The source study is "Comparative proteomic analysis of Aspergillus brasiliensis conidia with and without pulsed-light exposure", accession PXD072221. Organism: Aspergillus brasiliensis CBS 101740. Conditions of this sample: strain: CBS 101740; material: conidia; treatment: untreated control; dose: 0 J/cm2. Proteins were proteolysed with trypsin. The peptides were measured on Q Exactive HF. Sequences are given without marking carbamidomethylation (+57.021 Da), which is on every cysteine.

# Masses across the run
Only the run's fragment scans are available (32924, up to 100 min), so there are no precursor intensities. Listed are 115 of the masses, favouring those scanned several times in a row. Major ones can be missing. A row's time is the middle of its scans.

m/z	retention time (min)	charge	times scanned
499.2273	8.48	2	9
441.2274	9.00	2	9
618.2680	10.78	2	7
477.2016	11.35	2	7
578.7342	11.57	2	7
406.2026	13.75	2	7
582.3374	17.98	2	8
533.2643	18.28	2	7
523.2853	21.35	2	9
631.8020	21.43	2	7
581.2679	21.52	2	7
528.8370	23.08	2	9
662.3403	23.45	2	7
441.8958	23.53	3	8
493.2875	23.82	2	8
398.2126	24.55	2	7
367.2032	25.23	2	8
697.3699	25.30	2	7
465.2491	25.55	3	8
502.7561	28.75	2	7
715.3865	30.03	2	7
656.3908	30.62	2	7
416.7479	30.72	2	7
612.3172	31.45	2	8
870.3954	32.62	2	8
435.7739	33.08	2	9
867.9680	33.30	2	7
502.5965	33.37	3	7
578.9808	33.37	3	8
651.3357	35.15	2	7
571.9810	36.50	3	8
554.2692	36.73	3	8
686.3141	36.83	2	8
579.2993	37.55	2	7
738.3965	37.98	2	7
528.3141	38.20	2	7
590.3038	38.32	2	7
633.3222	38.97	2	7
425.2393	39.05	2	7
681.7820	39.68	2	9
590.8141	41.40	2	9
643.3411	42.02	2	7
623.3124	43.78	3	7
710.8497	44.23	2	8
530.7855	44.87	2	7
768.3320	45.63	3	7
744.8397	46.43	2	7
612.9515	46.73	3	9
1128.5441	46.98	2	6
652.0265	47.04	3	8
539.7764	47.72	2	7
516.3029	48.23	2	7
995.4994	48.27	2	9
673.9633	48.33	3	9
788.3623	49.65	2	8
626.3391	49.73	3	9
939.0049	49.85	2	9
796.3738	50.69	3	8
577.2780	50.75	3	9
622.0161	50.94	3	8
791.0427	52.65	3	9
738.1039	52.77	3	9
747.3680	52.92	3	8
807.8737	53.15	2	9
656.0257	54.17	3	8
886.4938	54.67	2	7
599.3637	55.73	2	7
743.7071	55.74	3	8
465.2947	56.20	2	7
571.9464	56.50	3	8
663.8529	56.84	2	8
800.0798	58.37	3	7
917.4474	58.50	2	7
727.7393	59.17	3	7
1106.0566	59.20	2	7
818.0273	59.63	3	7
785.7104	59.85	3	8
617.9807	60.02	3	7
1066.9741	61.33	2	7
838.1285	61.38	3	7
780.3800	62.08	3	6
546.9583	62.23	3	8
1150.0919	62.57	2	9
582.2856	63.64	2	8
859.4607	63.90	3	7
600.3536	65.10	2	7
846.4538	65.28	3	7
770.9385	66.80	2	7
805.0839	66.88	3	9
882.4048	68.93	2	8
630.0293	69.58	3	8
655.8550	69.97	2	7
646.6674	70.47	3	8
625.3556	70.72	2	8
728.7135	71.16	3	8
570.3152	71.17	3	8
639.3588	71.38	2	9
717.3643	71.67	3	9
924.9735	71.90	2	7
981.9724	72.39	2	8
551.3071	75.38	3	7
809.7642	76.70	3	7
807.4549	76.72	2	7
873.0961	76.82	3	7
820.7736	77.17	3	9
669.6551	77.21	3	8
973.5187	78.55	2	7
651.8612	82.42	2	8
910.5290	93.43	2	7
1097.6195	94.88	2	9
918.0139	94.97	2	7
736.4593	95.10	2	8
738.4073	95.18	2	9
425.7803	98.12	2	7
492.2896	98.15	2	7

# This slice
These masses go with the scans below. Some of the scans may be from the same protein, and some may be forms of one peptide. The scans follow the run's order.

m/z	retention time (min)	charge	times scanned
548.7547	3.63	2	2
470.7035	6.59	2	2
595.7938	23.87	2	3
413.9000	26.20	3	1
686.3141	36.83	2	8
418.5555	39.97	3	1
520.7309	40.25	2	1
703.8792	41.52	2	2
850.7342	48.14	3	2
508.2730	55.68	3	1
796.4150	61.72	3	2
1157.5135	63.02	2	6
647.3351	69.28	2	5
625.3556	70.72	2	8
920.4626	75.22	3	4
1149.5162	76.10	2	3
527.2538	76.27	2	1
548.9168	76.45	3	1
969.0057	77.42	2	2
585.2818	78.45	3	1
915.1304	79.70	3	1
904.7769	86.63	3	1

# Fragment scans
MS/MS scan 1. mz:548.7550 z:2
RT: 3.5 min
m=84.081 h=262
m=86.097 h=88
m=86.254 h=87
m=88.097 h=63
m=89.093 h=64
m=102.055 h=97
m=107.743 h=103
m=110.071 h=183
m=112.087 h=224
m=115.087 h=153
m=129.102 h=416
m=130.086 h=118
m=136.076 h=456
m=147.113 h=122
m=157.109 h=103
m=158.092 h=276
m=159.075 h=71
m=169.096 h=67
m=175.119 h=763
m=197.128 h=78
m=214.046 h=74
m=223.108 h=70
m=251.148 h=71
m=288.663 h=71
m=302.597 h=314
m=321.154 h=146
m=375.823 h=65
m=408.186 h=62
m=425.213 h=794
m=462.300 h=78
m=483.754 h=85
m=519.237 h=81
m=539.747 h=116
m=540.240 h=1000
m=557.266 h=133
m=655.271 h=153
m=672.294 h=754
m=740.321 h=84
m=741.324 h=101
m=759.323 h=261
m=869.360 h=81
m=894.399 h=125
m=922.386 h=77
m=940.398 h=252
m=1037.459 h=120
Explained peaks: [(102.055, "imm(E)"), (112.087, "imm(R-NH3)"), (136.076, "imm(Y)"), (157.109, "y1-H2O"), (158.092, "y1-NH3"), (175.119, "y1"), (321.154, "y2-NH3"), (408.186, "y3-NH3"), (425.213, "y3"), (539.747, "p-H2O²⁺"), (540.240, "y4"), (557.266, "b5"), (655.271, "b6-NH3"), (672.294, "b6"), (740.321, "y6"), (759.323, "b7"), (869.360, "y7"), (922.386, "b8"), (940.398, "y8")]
Ranking:
1) RAEAEDSYR - near certain, 99%

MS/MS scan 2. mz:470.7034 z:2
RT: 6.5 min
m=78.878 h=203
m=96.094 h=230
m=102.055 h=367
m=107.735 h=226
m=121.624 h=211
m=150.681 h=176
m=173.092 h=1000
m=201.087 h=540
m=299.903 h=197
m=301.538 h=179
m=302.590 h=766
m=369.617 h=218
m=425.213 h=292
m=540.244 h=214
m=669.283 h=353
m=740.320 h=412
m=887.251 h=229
Relative to scan 1, this peptide measures about 156.10 Da lighter. The peaks in common include that scan's y3, y4 and y6.
Explained peaks: [(102.055, "imm(E)"), (173.092, "a2"), (201.087, "b2"), (425.213, "y3"), (540.244, "y4"), (669.283, "y5"), (740.320, "y6")]
Ranking:
1) AEAEDSYR - near certain, 99%

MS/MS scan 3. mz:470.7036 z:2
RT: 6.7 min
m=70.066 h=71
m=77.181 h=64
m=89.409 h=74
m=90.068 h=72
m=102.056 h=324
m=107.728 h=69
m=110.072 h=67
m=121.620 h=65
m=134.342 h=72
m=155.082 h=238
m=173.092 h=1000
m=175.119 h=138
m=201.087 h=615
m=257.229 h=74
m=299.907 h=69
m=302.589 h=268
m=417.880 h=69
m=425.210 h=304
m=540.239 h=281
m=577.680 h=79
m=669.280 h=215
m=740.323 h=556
Same precursor as scan 2 and at about the same time. The peaks in common include scan 2's b2, y3, y4, y5 and y6.
Explained peaks: [(102.056, "imm(E)"), (173.092, "a2"), (175.119, "y1"), (201.087, "b2"), (425.210, "y3"), (540.239, "y4"), (669.280, "y5"), (740.323, "y6")]
Ranking:
1) AEAEDSYR - near certain, 99%

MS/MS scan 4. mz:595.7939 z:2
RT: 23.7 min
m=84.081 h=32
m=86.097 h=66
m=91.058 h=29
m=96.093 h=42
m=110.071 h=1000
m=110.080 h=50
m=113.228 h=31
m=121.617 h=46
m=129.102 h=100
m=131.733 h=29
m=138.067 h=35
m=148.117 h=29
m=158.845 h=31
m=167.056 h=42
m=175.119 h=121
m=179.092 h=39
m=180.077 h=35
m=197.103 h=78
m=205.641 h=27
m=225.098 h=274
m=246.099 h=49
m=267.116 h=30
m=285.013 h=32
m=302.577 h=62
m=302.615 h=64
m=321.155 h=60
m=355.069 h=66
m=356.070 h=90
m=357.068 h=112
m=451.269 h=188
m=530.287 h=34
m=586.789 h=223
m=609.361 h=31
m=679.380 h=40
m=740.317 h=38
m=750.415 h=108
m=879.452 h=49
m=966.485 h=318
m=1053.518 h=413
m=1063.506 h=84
Explained peaks: [(86.097, "imm(L/I)"), (110.071, "imm(H)"), (175.119, "y1"), (197.103, "a2"), (225.098, "b2"), (321.155, "y2-NH3"), (451.269, "y3"), (586.789, "p-H2O²⁺"), (679.380, "y5"), (740.317, "b7"), (750.415, "y6"), (879.452, "y7"), (966.485, "y8"), (1053.518, "y9")]
Ranking:
1) HSSEAIDLYR - near certain, 99%

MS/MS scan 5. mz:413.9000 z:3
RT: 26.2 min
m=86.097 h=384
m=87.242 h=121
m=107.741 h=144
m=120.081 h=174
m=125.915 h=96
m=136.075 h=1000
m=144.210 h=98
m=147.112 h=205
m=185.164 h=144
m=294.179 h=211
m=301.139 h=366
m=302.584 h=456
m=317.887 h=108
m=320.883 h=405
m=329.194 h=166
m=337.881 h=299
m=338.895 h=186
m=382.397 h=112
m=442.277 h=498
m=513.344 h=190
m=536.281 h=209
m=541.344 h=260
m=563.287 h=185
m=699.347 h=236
Explained peaks: [(86.097, "imm(L/I)"), (120.081, "imm(F)"), (136.075, "imm(Y)"), (147.112, "y1"), (294.179, "y2"), (329.194, "b3"), (442.277, "b4"), (536.281, "y5"), (541.344, "b5"), (699.347, "y6")]
Ranking:
1) RATIVYGNAFK - near certain, 99%

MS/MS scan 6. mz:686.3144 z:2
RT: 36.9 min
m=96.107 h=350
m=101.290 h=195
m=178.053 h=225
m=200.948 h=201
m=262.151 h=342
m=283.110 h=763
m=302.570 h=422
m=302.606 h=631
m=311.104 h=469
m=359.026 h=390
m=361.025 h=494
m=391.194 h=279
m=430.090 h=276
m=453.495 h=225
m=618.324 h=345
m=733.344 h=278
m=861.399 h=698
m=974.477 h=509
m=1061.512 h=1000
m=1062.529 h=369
Explained peaks: [(262.151, "y2"), (283.110, "a2"), (311.104, "b2"), (391.194, "y3"), (618.324, "y5"), (733.344, "y6"), (861.399, "y7"), (974.477, "y8"), (1061.512, "y9")]
Ranking:
1) M[Oxidation]YSLQDNIESR - near certain, 99%

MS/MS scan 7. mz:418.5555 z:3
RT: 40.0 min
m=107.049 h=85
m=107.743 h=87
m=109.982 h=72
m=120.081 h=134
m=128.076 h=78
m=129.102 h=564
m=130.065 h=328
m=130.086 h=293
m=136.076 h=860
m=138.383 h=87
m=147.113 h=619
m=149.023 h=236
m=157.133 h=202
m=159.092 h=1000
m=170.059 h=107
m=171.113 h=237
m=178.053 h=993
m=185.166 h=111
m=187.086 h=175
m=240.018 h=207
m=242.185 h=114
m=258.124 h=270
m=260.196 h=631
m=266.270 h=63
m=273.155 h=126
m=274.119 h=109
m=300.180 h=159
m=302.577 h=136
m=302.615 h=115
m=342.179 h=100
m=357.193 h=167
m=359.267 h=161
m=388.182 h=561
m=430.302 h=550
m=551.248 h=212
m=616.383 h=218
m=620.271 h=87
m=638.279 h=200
Explained peaks: [(128.076, "b3-H2O²⁺"), (129.102, "y1-H2O"), (130.086, "y1-NH3"), (136.076, "imm(Y)"), (147.113, "y1"), (159.092, "imm(W)"), (171.113, "internal AV"), (242.185, "y2-H2O"), (258.124, "internal WA"), (260.196, "y2"), (273.155, "b3"), (274.119, "internal SW"), (300.180, "y5-NH3²⁺"), (357.193, "internal WAV"), (359.267, "y3"), (388.182, "b4"), (430.302, "y4"), (551.248, "b5"), (616.383, "y5"), (620.271, "b6-H2O"), (638.279, "b6")]
Ranking:
1) KGSDYSWAVLK - near certain, 99%

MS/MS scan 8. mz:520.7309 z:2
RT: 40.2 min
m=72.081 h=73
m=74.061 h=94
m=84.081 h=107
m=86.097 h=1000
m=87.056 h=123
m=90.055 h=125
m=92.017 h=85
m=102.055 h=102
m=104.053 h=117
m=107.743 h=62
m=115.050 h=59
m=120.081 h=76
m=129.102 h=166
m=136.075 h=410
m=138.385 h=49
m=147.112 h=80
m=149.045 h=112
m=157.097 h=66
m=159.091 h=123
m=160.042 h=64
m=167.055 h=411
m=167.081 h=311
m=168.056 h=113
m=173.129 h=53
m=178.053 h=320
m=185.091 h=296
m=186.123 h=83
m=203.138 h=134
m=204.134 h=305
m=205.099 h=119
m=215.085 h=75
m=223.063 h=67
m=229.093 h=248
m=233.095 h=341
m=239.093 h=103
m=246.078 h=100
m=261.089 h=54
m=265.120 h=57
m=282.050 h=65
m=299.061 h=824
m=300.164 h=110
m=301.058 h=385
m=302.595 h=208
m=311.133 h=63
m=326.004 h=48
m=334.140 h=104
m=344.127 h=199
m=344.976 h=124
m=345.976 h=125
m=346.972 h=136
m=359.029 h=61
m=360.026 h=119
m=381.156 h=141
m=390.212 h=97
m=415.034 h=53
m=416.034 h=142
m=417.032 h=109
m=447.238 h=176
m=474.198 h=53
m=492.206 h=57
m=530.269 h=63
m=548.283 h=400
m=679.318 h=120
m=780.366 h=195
Explained peaks: [(74.061, "imm(T)"), (84.081, "imm(K-NH3)"), (102.055, "a1"), (104.053, "imm(M)"), (129.102, "y1-H2O"), (147.112, "y1"), (159.091, "imm(W)"), (186.123, "y2-H2O"), (204.134, "y2"), (233.095, "a2"), (261.089, "b2"), (334.140, "a3"), (344.127, "b3-H2O"), (390.212, "y3"), (447.238, "y4"), (530.269, "y5-H2O"), (548.283, "y5"), (679.318, "y6"), (780.366, "y7")]
Ranking:
1) EMTMTGWGK - near certain, 99%

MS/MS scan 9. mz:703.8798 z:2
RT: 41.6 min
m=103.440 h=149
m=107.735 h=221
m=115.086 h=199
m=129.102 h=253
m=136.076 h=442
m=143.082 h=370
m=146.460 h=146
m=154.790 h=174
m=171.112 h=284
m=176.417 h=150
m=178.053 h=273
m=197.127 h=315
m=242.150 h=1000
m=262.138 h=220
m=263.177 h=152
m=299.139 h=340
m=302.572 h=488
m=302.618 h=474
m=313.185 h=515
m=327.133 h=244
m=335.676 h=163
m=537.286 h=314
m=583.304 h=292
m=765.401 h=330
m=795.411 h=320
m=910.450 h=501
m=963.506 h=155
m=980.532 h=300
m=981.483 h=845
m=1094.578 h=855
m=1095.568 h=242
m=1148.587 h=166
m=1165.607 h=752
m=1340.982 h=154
Explained peaks: [(115.086, "a2"), (129.102, "y1-H2O"), (136.076, "imm(Y)"), (143.082, "b2"), (171.112, "internal AV"), (242.150, "b3"), (262.138, "y2"), (313.185, "b4"), (583.304, "y10²⁺"), (795.411, "y6"), (910.450, "y7"), (981.483, "y8"), (1094.578, "y9"), (1148.587, "y10-NH3"), (1165.607, "y10")]
Ranking:
1) AAVALADLYEKDK - near certain, 99%

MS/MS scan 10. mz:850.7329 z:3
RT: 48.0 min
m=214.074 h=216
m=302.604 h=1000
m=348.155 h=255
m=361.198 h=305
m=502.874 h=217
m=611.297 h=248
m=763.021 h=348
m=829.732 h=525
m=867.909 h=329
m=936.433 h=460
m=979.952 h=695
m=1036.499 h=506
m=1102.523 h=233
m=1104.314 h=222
Explained peaks: [(348.155, "b3"), (361.198, "y2"), (867.909, "y13²⁺"), (936.433, "y14²⁺"), (979.952, "y15²⁺"), (1036.499, "y16²⁺")]
Ranking:
1) SIM[Oxidation]MLSHQLSTQCIREEEWR - very likely, 85%
2) SIMM[Oxidation]LSHQLSTQCIREEEWR - long shot, 5%
The fragments leave the site open.

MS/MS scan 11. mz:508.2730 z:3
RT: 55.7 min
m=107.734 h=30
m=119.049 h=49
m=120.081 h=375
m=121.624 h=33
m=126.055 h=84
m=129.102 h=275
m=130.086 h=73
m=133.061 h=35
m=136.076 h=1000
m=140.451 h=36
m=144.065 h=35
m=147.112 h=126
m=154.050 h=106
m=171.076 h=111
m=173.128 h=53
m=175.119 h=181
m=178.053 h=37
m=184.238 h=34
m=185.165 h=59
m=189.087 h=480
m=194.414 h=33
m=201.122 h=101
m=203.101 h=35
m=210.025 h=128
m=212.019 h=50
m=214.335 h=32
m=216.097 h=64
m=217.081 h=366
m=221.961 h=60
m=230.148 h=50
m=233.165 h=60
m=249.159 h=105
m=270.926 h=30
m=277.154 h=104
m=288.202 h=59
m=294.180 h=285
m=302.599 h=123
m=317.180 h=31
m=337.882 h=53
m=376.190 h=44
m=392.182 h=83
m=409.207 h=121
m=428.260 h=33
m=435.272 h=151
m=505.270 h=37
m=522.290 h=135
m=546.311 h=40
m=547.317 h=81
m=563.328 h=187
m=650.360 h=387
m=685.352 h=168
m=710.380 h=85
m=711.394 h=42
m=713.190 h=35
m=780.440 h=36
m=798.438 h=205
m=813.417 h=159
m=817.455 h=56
Explained peaks: [(120.081, "imm(F)"), (136.076, "imm(Y)"), (175.119, "y1"), (230.148, "b2"), (288.202, "y2"), (435.272, "y3"), (546.311, "y4-NH3"), (547.317, "b5"), (563.328, "y4"), (650.360, "y5"), (710.380, "b6"), (711.394, "y11²⁺"), (813.417, "y6")]
Ranking:
1) TKVAFYYSQFLR - near certain, 99%

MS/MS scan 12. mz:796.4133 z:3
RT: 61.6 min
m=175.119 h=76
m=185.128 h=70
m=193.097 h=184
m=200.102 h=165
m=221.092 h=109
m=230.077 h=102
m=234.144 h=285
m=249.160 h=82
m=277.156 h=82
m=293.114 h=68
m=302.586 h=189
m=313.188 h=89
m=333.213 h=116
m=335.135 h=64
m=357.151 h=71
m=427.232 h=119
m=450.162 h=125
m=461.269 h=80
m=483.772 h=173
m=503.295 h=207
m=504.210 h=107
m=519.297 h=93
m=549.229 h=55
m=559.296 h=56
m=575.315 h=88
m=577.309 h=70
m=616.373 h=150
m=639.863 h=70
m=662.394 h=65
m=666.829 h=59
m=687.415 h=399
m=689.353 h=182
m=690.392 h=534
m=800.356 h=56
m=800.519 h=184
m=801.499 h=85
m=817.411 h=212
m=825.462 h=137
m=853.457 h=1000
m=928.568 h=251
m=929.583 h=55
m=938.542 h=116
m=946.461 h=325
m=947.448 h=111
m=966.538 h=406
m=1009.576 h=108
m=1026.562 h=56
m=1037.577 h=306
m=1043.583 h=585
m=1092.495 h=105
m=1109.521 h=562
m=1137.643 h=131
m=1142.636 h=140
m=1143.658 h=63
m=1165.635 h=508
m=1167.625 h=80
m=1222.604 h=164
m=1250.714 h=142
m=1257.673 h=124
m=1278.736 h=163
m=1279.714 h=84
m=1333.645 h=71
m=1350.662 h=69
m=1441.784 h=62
Explained peaks: [(185.128, "internal LA"), (200.102, "internal AQ"), (234.144, "y2"), (249.160, "internal LY-CO"), (277.156, "internal LY"), (293.114, "internal YE"), (313.188, "internal LAQ"), (333.213, "y3"), (357.151, "internal QNN"), (427.232, "b7²⁺"), (461.269, "y4"), (483.772, "b8²⁺"), (519.297, "b9²⁺"), (559.296, "b5-H2O"), (575.315, "y5"), (577.309, "b5"), (639.863, "b11²⁺"), (662.394, "a6"), (666.829, "y11-H2O²⁺"), (689.353, "y6"), (690.392, "b6"), (817.411, "y7"), (825.462, "a7"), (853.457, "b7"), (938.542, "a8"), (946.461, "y8"), (966.538, "b8"), (1009.576, "a9"), (1037.577, "b9"), (1092.495, "y9-NH3"), (1109.521, "y9"), (1137.643, "a10"), (1165.635, "b10"), (1222.604, "y10"), (1333.645, "y11-NH3"), (1350.662, "y11"), (1441.784, "b12")]
Ranking:
1) RVAYSLYLAQLYEQNNQVSK - near certain, 99%
Probable second peptide in the scan: GYNDVDQLAINTIR/2 at m/z 796.41, with y1 175.119, b2 221.092, b3 335.135, b4 450.162, y4 503.295, b5 549.229, y5 616.373, y6 687.415, y9 1043.583, y11 1257.673

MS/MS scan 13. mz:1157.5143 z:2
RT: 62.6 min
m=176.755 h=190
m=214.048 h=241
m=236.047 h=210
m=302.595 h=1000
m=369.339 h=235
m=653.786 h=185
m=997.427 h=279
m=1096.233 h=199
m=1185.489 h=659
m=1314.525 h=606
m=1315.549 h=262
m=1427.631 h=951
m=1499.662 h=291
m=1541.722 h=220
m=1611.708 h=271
Explained peaks: [(997.427, "y9"), (1185.489, "y11"), (1314.525, "y12"), (1427.631, "y13")]
Ranking:
1) TYAGYM[Oxidation]AILESTSGEAGYEER - toss-up, 60%

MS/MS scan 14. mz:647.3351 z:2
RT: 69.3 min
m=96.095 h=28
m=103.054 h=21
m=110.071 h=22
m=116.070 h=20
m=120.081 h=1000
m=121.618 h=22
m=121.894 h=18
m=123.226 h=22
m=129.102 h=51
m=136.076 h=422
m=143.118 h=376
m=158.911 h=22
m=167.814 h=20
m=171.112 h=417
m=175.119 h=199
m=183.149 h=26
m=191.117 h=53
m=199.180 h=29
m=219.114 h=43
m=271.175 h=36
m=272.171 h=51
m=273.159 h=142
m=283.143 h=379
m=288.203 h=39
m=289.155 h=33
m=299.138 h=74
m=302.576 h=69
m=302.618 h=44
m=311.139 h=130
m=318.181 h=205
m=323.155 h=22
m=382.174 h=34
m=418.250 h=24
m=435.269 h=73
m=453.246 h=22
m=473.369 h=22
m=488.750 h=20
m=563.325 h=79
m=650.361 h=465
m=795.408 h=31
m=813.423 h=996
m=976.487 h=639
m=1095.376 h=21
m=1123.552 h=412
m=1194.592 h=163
Compared with scan 11, this peptide measures about 229.14 Da lighter. Shared peaks include scan 11's y1, y2, y3, y4, y5 and y6. Shifted by that mass: that scan's b5 to 318.181 (b3 here).
Explained peaks: [(120.081, "imm(F)"), (136.076, "imm(Y)"), (143.118, "a2"), (171.112, "b2"), (175.119, "y1"), (191.117, "internal AF-CO"), (219.114, "internal AF"), (271.175, "y2-NH3"), (283.143, "internal FY-CO"), (288.203, "y2"), (311.139, "internal FY"), (318.181, "b3"), (382.174, "internal AFY"), (435.269, "y3"), (488.750, "y7²⁺"), (563.325, "y4"), (650.361, "y5"), (795.408, "y6-H2O"), (813.423, "y6"), (976.487, "y7"), (1123.552, "y8"), (1194.592, "y9")]
Ranking:
1) VAFYYSQFLR - near certain, 99%

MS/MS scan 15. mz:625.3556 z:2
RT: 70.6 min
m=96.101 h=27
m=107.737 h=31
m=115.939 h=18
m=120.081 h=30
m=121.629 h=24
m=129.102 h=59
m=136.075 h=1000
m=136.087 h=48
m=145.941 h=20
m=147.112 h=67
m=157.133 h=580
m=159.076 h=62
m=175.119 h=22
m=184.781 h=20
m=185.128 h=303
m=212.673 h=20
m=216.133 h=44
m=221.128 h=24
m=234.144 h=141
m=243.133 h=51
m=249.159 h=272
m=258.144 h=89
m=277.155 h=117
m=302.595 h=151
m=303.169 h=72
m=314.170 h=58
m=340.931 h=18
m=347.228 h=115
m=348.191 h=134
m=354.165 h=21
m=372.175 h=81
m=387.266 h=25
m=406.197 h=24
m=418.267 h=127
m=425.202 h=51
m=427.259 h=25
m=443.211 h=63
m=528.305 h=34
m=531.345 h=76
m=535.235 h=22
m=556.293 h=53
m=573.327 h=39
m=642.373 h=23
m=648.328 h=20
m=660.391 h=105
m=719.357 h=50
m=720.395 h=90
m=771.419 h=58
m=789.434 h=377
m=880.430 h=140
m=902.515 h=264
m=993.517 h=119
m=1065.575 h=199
Explained peaks: [(129.102, "y1-H2O"), (136.075, "imm(Y)"), (147.112, "y1"), (157.133, "a2"), (185.128, "b2"), (216.133, "y2-H2O"), (234.144, "y2"), (243.133, "internal LE"), (249.159, "internal LY-CO"), (277.155, "internal LY"), (314.170, "internal ELA"), (347.228, "y3"), (348.191, "b3"), (354.165, "internal LEE-H2O"), (372.175, "internal LEE"), (406.197, "internal YLE"), (418.267, "y4"), (443.211, "internal EELA"), (531.345, "y5"), (535.235, "internal YLEE"), (642.373, "y6-H2O"), (660.391, "y6"), (719.357, "b6"), (771.419, "y7-H2O"), (789.434, "y7"), (902.515, "y8"), (1065.575, "y9")]
Ranking:
1) ALYLEELALSK - near certain, 99%

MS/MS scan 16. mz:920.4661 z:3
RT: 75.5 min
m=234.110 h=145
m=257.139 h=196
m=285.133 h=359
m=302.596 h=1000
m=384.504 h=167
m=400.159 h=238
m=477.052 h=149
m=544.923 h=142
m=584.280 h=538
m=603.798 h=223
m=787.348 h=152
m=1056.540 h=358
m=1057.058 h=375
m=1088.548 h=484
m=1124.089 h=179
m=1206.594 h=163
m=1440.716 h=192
Explained peaks: [(257.139, "a2"), (285.133, "b2"), (400.159, "b3"), (584.280, "b5"), (603.798, "b11²⁺"), (1088.548, "y19²⁺"), (1124.089, "y20²⁺"), (1206.594, "b11"), (1440.716, "y12")]
Ranking:
1) HFDIAPPDELALELAGTKYENM[Oxidation]LR - very likely, 90%

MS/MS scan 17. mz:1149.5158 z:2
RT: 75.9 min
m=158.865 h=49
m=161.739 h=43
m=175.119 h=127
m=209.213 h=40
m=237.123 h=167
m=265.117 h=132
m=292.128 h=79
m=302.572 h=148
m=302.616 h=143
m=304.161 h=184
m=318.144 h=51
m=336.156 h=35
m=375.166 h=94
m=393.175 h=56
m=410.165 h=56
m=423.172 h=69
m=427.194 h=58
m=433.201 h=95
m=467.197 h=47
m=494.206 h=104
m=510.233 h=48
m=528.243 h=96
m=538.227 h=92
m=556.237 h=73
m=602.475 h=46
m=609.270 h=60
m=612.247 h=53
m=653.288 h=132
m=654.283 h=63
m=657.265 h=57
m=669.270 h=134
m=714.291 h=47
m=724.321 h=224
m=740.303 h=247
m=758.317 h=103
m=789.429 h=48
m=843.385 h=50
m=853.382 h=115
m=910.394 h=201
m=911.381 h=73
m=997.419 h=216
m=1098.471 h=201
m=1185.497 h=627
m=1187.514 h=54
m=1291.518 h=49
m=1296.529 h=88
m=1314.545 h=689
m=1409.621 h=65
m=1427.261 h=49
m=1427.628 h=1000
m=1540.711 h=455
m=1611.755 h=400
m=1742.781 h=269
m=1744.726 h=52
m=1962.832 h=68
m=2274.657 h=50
Explained peaks: [(175.119, "y1"), (237.123, "a2"), (265.117, "b2"), (292.128, "internal YAG"), (304.161, "y2"), (318.144, "b3-H2O"), (336.156, "b3"), (375.166, "b4-H2O"), (393.175, "b4"), (423.172, "internal AGYM"), (433.201, "y3"), (528.243, "a5"), (538.227, "b5-H2O"), (556.237, "b5"), (653.288, "y5"), (669.270, "b6-H2O"), (724.321, "y6"), (740.303, "b7-H2O"), (758.317, "b7"), (853.382, "y7"), (910.394, "y8"), (997.419, "y9"), (1098.471, "y10"), (1185.497, "y11"), (1296.529, "y12-H2O"), (1314.545, "y12"), (1409.621, "y13-H2O"), (1427.628, "y13"), (1540.711, "y14"), (1611.755, "y15"), (1742.781, "y16")]
Ranking:
1) TYAGYMAILESTSGEAGYEER - near certain, 99%

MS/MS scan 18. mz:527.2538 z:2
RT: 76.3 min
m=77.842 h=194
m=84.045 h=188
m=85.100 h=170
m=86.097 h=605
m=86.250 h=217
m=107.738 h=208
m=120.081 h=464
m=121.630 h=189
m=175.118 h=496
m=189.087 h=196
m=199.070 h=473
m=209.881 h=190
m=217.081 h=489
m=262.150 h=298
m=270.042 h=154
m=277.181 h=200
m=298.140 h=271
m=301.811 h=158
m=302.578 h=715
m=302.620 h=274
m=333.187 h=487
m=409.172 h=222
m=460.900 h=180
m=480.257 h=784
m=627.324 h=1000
Explained peaks: [(84.045, "a1"), (120.081, "imm(F)"), (175.118, "y1"), (189.087, "internal SE-CO"), (199.070, "internal SE-H2O"), (217.081, "internal SE"), (262.150, "y2"), (298.140, "b3"), (333.187, "y3"), (409.172, "b4-H2O"), (480.257, "y4"), (627.324, "y5")]
Ranking:
1) [Gln->pyro-Glu]-QVSEFFASR - near certain, 99%

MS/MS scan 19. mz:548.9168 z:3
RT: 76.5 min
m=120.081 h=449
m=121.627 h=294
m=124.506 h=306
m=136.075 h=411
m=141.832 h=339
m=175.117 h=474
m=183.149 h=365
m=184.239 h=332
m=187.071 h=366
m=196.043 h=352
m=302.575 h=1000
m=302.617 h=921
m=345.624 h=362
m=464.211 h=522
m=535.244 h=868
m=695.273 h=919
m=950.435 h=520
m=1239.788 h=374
Explained peaks: [(136.075, "imm(Y)"), (175.117, "y1"), (187.071, "b2"), (464.211, "y4"), (535.244, "y5"), (695.273, "y6"), (950.435, "y9")]
Ranking:
1) DATMYLAALCASSDR - very likely, 90%

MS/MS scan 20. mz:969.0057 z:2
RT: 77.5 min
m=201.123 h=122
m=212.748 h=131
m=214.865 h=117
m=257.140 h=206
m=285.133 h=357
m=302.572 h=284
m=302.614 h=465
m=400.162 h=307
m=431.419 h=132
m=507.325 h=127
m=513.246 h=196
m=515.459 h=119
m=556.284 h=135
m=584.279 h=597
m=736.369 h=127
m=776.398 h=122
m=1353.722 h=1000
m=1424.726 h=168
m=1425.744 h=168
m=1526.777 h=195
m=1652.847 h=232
Relative to scan 16, this peptide measures about 822.38 Da lighter. Recurring here: scan 16's b2, b3 and b5.
Explained peaks: [(257.140, "a2"), (285.133, "b2"), (400.162, "b3"), (513.246, "b4"), (556.284, "a5"), (584.279, "b5"), (1353.722, "y13"), (1652.847, "y16")]
Ranking:
1) HFDIAPPDELALELAGTK - toss-up, 60%

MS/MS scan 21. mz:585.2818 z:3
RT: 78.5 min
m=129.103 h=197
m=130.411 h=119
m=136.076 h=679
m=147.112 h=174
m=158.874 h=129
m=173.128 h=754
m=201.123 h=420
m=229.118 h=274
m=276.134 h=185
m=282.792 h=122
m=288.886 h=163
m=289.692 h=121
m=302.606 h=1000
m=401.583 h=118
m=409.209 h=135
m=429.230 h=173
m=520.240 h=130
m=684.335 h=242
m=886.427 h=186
Explained peaks: [(129.103, "y1-H2O"), (136.076, "imm(Y)"), (147.112, "y1"), (173.128, "a2"), (201.123, "b2"), (229.118, "internal VE"), (276.134, "internal FQ"), (409.209, "y3"), (429.230, "b4"), (520.240, "y4-NH3"), (684.335, "y5"), (886.427, "y7")]
Ranking:
1) TVVEFYETTFQFDK - very likely, 90%

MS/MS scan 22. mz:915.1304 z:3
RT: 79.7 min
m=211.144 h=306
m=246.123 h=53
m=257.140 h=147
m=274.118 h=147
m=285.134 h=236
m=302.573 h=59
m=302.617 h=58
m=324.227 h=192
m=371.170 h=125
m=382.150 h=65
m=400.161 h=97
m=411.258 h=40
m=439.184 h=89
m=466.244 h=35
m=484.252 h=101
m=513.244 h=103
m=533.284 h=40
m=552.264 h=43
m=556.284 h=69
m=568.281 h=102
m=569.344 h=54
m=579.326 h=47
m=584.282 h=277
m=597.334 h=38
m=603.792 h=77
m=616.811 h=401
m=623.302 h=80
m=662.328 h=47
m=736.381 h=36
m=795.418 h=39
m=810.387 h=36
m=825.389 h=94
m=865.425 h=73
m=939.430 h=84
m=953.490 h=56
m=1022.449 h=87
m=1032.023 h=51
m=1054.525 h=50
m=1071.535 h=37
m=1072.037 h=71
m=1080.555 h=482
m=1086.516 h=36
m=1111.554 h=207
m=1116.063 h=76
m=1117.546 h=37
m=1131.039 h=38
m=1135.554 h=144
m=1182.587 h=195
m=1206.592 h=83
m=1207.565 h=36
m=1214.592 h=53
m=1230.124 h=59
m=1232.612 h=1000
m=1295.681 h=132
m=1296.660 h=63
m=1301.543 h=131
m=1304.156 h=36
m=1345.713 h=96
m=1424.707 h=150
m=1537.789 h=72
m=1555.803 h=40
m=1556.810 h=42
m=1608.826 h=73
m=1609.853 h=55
Compared with scan 16, the neutral mass is about 16.01 Da lighter. The peaks in common include that scan's b2, b3, b5, b11 and b11²⁺. Shifted by that mass, divided by the ion's charge: that scan's y12 to 1424.707, y19²⁺ to 1080.555, y20²⁺ to 1116.063.
Explained peaks: [(257.140, "a2"), (285.134, "b2"), (382.150, "b3-H2O"), (400.161, "b3"), (439.184, "internal PPDE"), (513.244, "b4"), (533.284, "y4"), (552.264, "internal PPDEL"), (556.284, "y9²⁺"), (568.281, "b10²⁺"), (584.282, "b5"), (603.792, "b11²⁺"), (623.302, "internal PPDELA"), (662.328, "y5"), (825.389, "y6"), (953.490, "y7"), (1022.449, "b9"), (1032.023, "y18²⁺"), (1054.525, "y8"), (1071.535, "y19-H2O²⁺"), (1072.037, "y19-NH3²⁺"), (1080.555, "y19²⁺"), (1111.554, "y9"), (1116.063, "y20²⁺"), (1117.546, "b10-H2O"), (1135.554, "b10"), (1182.587, "y10"), (1206.592, "b11"), (1230.124, "y22²⁺"), (1295.681, "y11"), (1424.707, "y12"), (1537.789, "y13"), (1608.826, "y14")]
Ranking:
1) HFDIAPPDELALELAGTKYENMLR - near certain, 99%
Probable second peptide in the scan: SWPILPPQDTSLAEFK/2 at m/z 914.98, with b2 274.118, b3 371.170, b4 484.252, b5 597.334, y7 795.418, y11 1232.612

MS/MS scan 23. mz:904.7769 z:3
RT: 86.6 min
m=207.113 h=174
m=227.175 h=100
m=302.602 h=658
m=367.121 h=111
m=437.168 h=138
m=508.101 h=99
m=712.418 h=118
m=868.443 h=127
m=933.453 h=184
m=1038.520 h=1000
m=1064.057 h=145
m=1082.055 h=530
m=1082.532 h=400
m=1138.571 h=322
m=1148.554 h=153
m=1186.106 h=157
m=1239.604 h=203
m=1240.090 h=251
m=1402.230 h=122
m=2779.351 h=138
Explained peaks: [(207.113, "a2"), (437.168, "b4"), (933.453, "y15²⁺"), (1038.520, "y17²⁺"), (1082.055, "y18²⁺"), (1138.571, "y19²⁺"), (1148.554, "y8"), (1239.604, "y21²⁺")]
Ranking:
1) FSSDLSPLMSSLALDYAYCIFRR - very likely, 90%

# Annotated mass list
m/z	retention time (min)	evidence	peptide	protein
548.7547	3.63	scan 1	RAEAEDSYR	Nephrocystin 3-like N-terminal domain-containing protein (A0A1L9U5M6)
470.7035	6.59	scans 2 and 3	AEAEDSYR	Nephrocystin 3-like N-terminal domain-containing protein (A0A1L9U5M6)
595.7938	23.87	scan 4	HSSEAIDLYR	Nephrocystin 3-like N-terminal domain-containing protein (A0A1L9U5M6)
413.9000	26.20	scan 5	RATIVYGNAFK	Nephrocystin 3-like N-terminal domain-containing protein (A0A1L9U5M6)
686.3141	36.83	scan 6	M[Oxidation]YSLQDNIESR	Nephrocystin 3-like N-terminal domain-containing protein (A0A1L9U5M6)
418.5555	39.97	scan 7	KGSDYSWAVLK	Nephrocystin 3-like N-terminal domain-containing protein (A0A1L9U5M6)
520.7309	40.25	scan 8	EMTMTGWGK	Nephrocystin 3-like N-terminal domain-containing protein (A0A1L9U5M6)
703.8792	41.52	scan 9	AAVALADLYEKDK	Nephrocystin 3-like N-terminal domain-containing protein (A0A1L9U5M6)
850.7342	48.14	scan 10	SIM[Oxidation]MLSHQLSTQCIREEEWR (site uncertain)	Nephrocystin 3-like N-terminal domain-containing protein (A0A1L9U5M6)
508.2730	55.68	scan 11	TKVAFYYSQFLR	Nephrocystin 3-like N-terminal domain-containing protein (A0A1L9U5M6)
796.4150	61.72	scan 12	RVAYSLYLAQLYEQNNQVSK	Nephrocystin 3-like N-terminal domain-containing protein (A0A1L9U5M6)
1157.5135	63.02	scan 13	TYAGYM[Oxidation]AILESTSGEAGYEER (uncertain)	Nephrocystin 3-like N-terminal domain-containing protein (A0A1L9U5M6), if the peptide is right
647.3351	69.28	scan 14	VAFYYSQFLR	Nephrocystin 3-like N-terminal domain-containing protein (A0A1L9U5M6)
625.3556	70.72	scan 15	ALYLEELALSK	Nephrocystin 3-like N-terminal domain-containing protein (A0A1L9U5M6)
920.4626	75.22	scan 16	HFDIAPPDELALELAGTKYENM[Oxidation]LR	Nephrocystin 3-like N-terminal domain-containing protein (A0A1L9U5M6)
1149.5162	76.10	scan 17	TYAGYMAILESTSGEAGYEER	Nephrocystin 3-like N-terminal domain-containing protein (A0A1L9U5M6)
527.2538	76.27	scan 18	[Gln->pyro-Glu]-QVSEFFASR	Nephrocystin 3-like N-terminal domain-containing protein (A0A1L9U5M6)
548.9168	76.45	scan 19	DATMYLAALCASSDR	Nephrocystin 3-like N-terminal domain-containing protein (A0A1L9U5M6)
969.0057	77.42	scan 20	HFDIAPPDELALELAGTK (uncertain)	Nephrocystin 3-like N-terminal domain-containing protein (A0A1L9U5M6), if the peptide is right
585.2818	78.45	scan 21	TVVEFYETTFQFDK	Nephrocystin 3-like N-terminal domain-containing protein (A0A1L9U5M6)
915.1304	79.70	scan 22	HFDIAPPDELALELAGTKYENMLR	Nephrocystin 3-like N-terminal domain-containing protein (A0A1L9U5M6)
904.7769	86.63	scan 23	FSSDLSPLMSSLALDYAYCIFRR	Nephrocystin 3-like N-terminal domain-containing protein (A0A1L9U5M6)

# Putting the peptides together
- Scans 1, 2, 3, 4, 5, 6, 7, 8, 9, 10, 11, 12, 14, 15, 16, 17, 18, 19, 21, 22 and 23: 19 peptides of Nephrocystin 3-like N-terminal domain-containing protein (ASPBRDRAFT_162737, A0A1L9U5M6). These scans cover residues 817-825, 885-908, 917-936, 963-974, 1101-1131, 1146-1168, 1173-1183, 1202-1215, 1222-1230, 1255-1263, 1282-1294, 1331-1351, 1375-1399, 1448-1458 and 1478-1488 of its 2001 residues. Scans 13 and 20 may belong here too.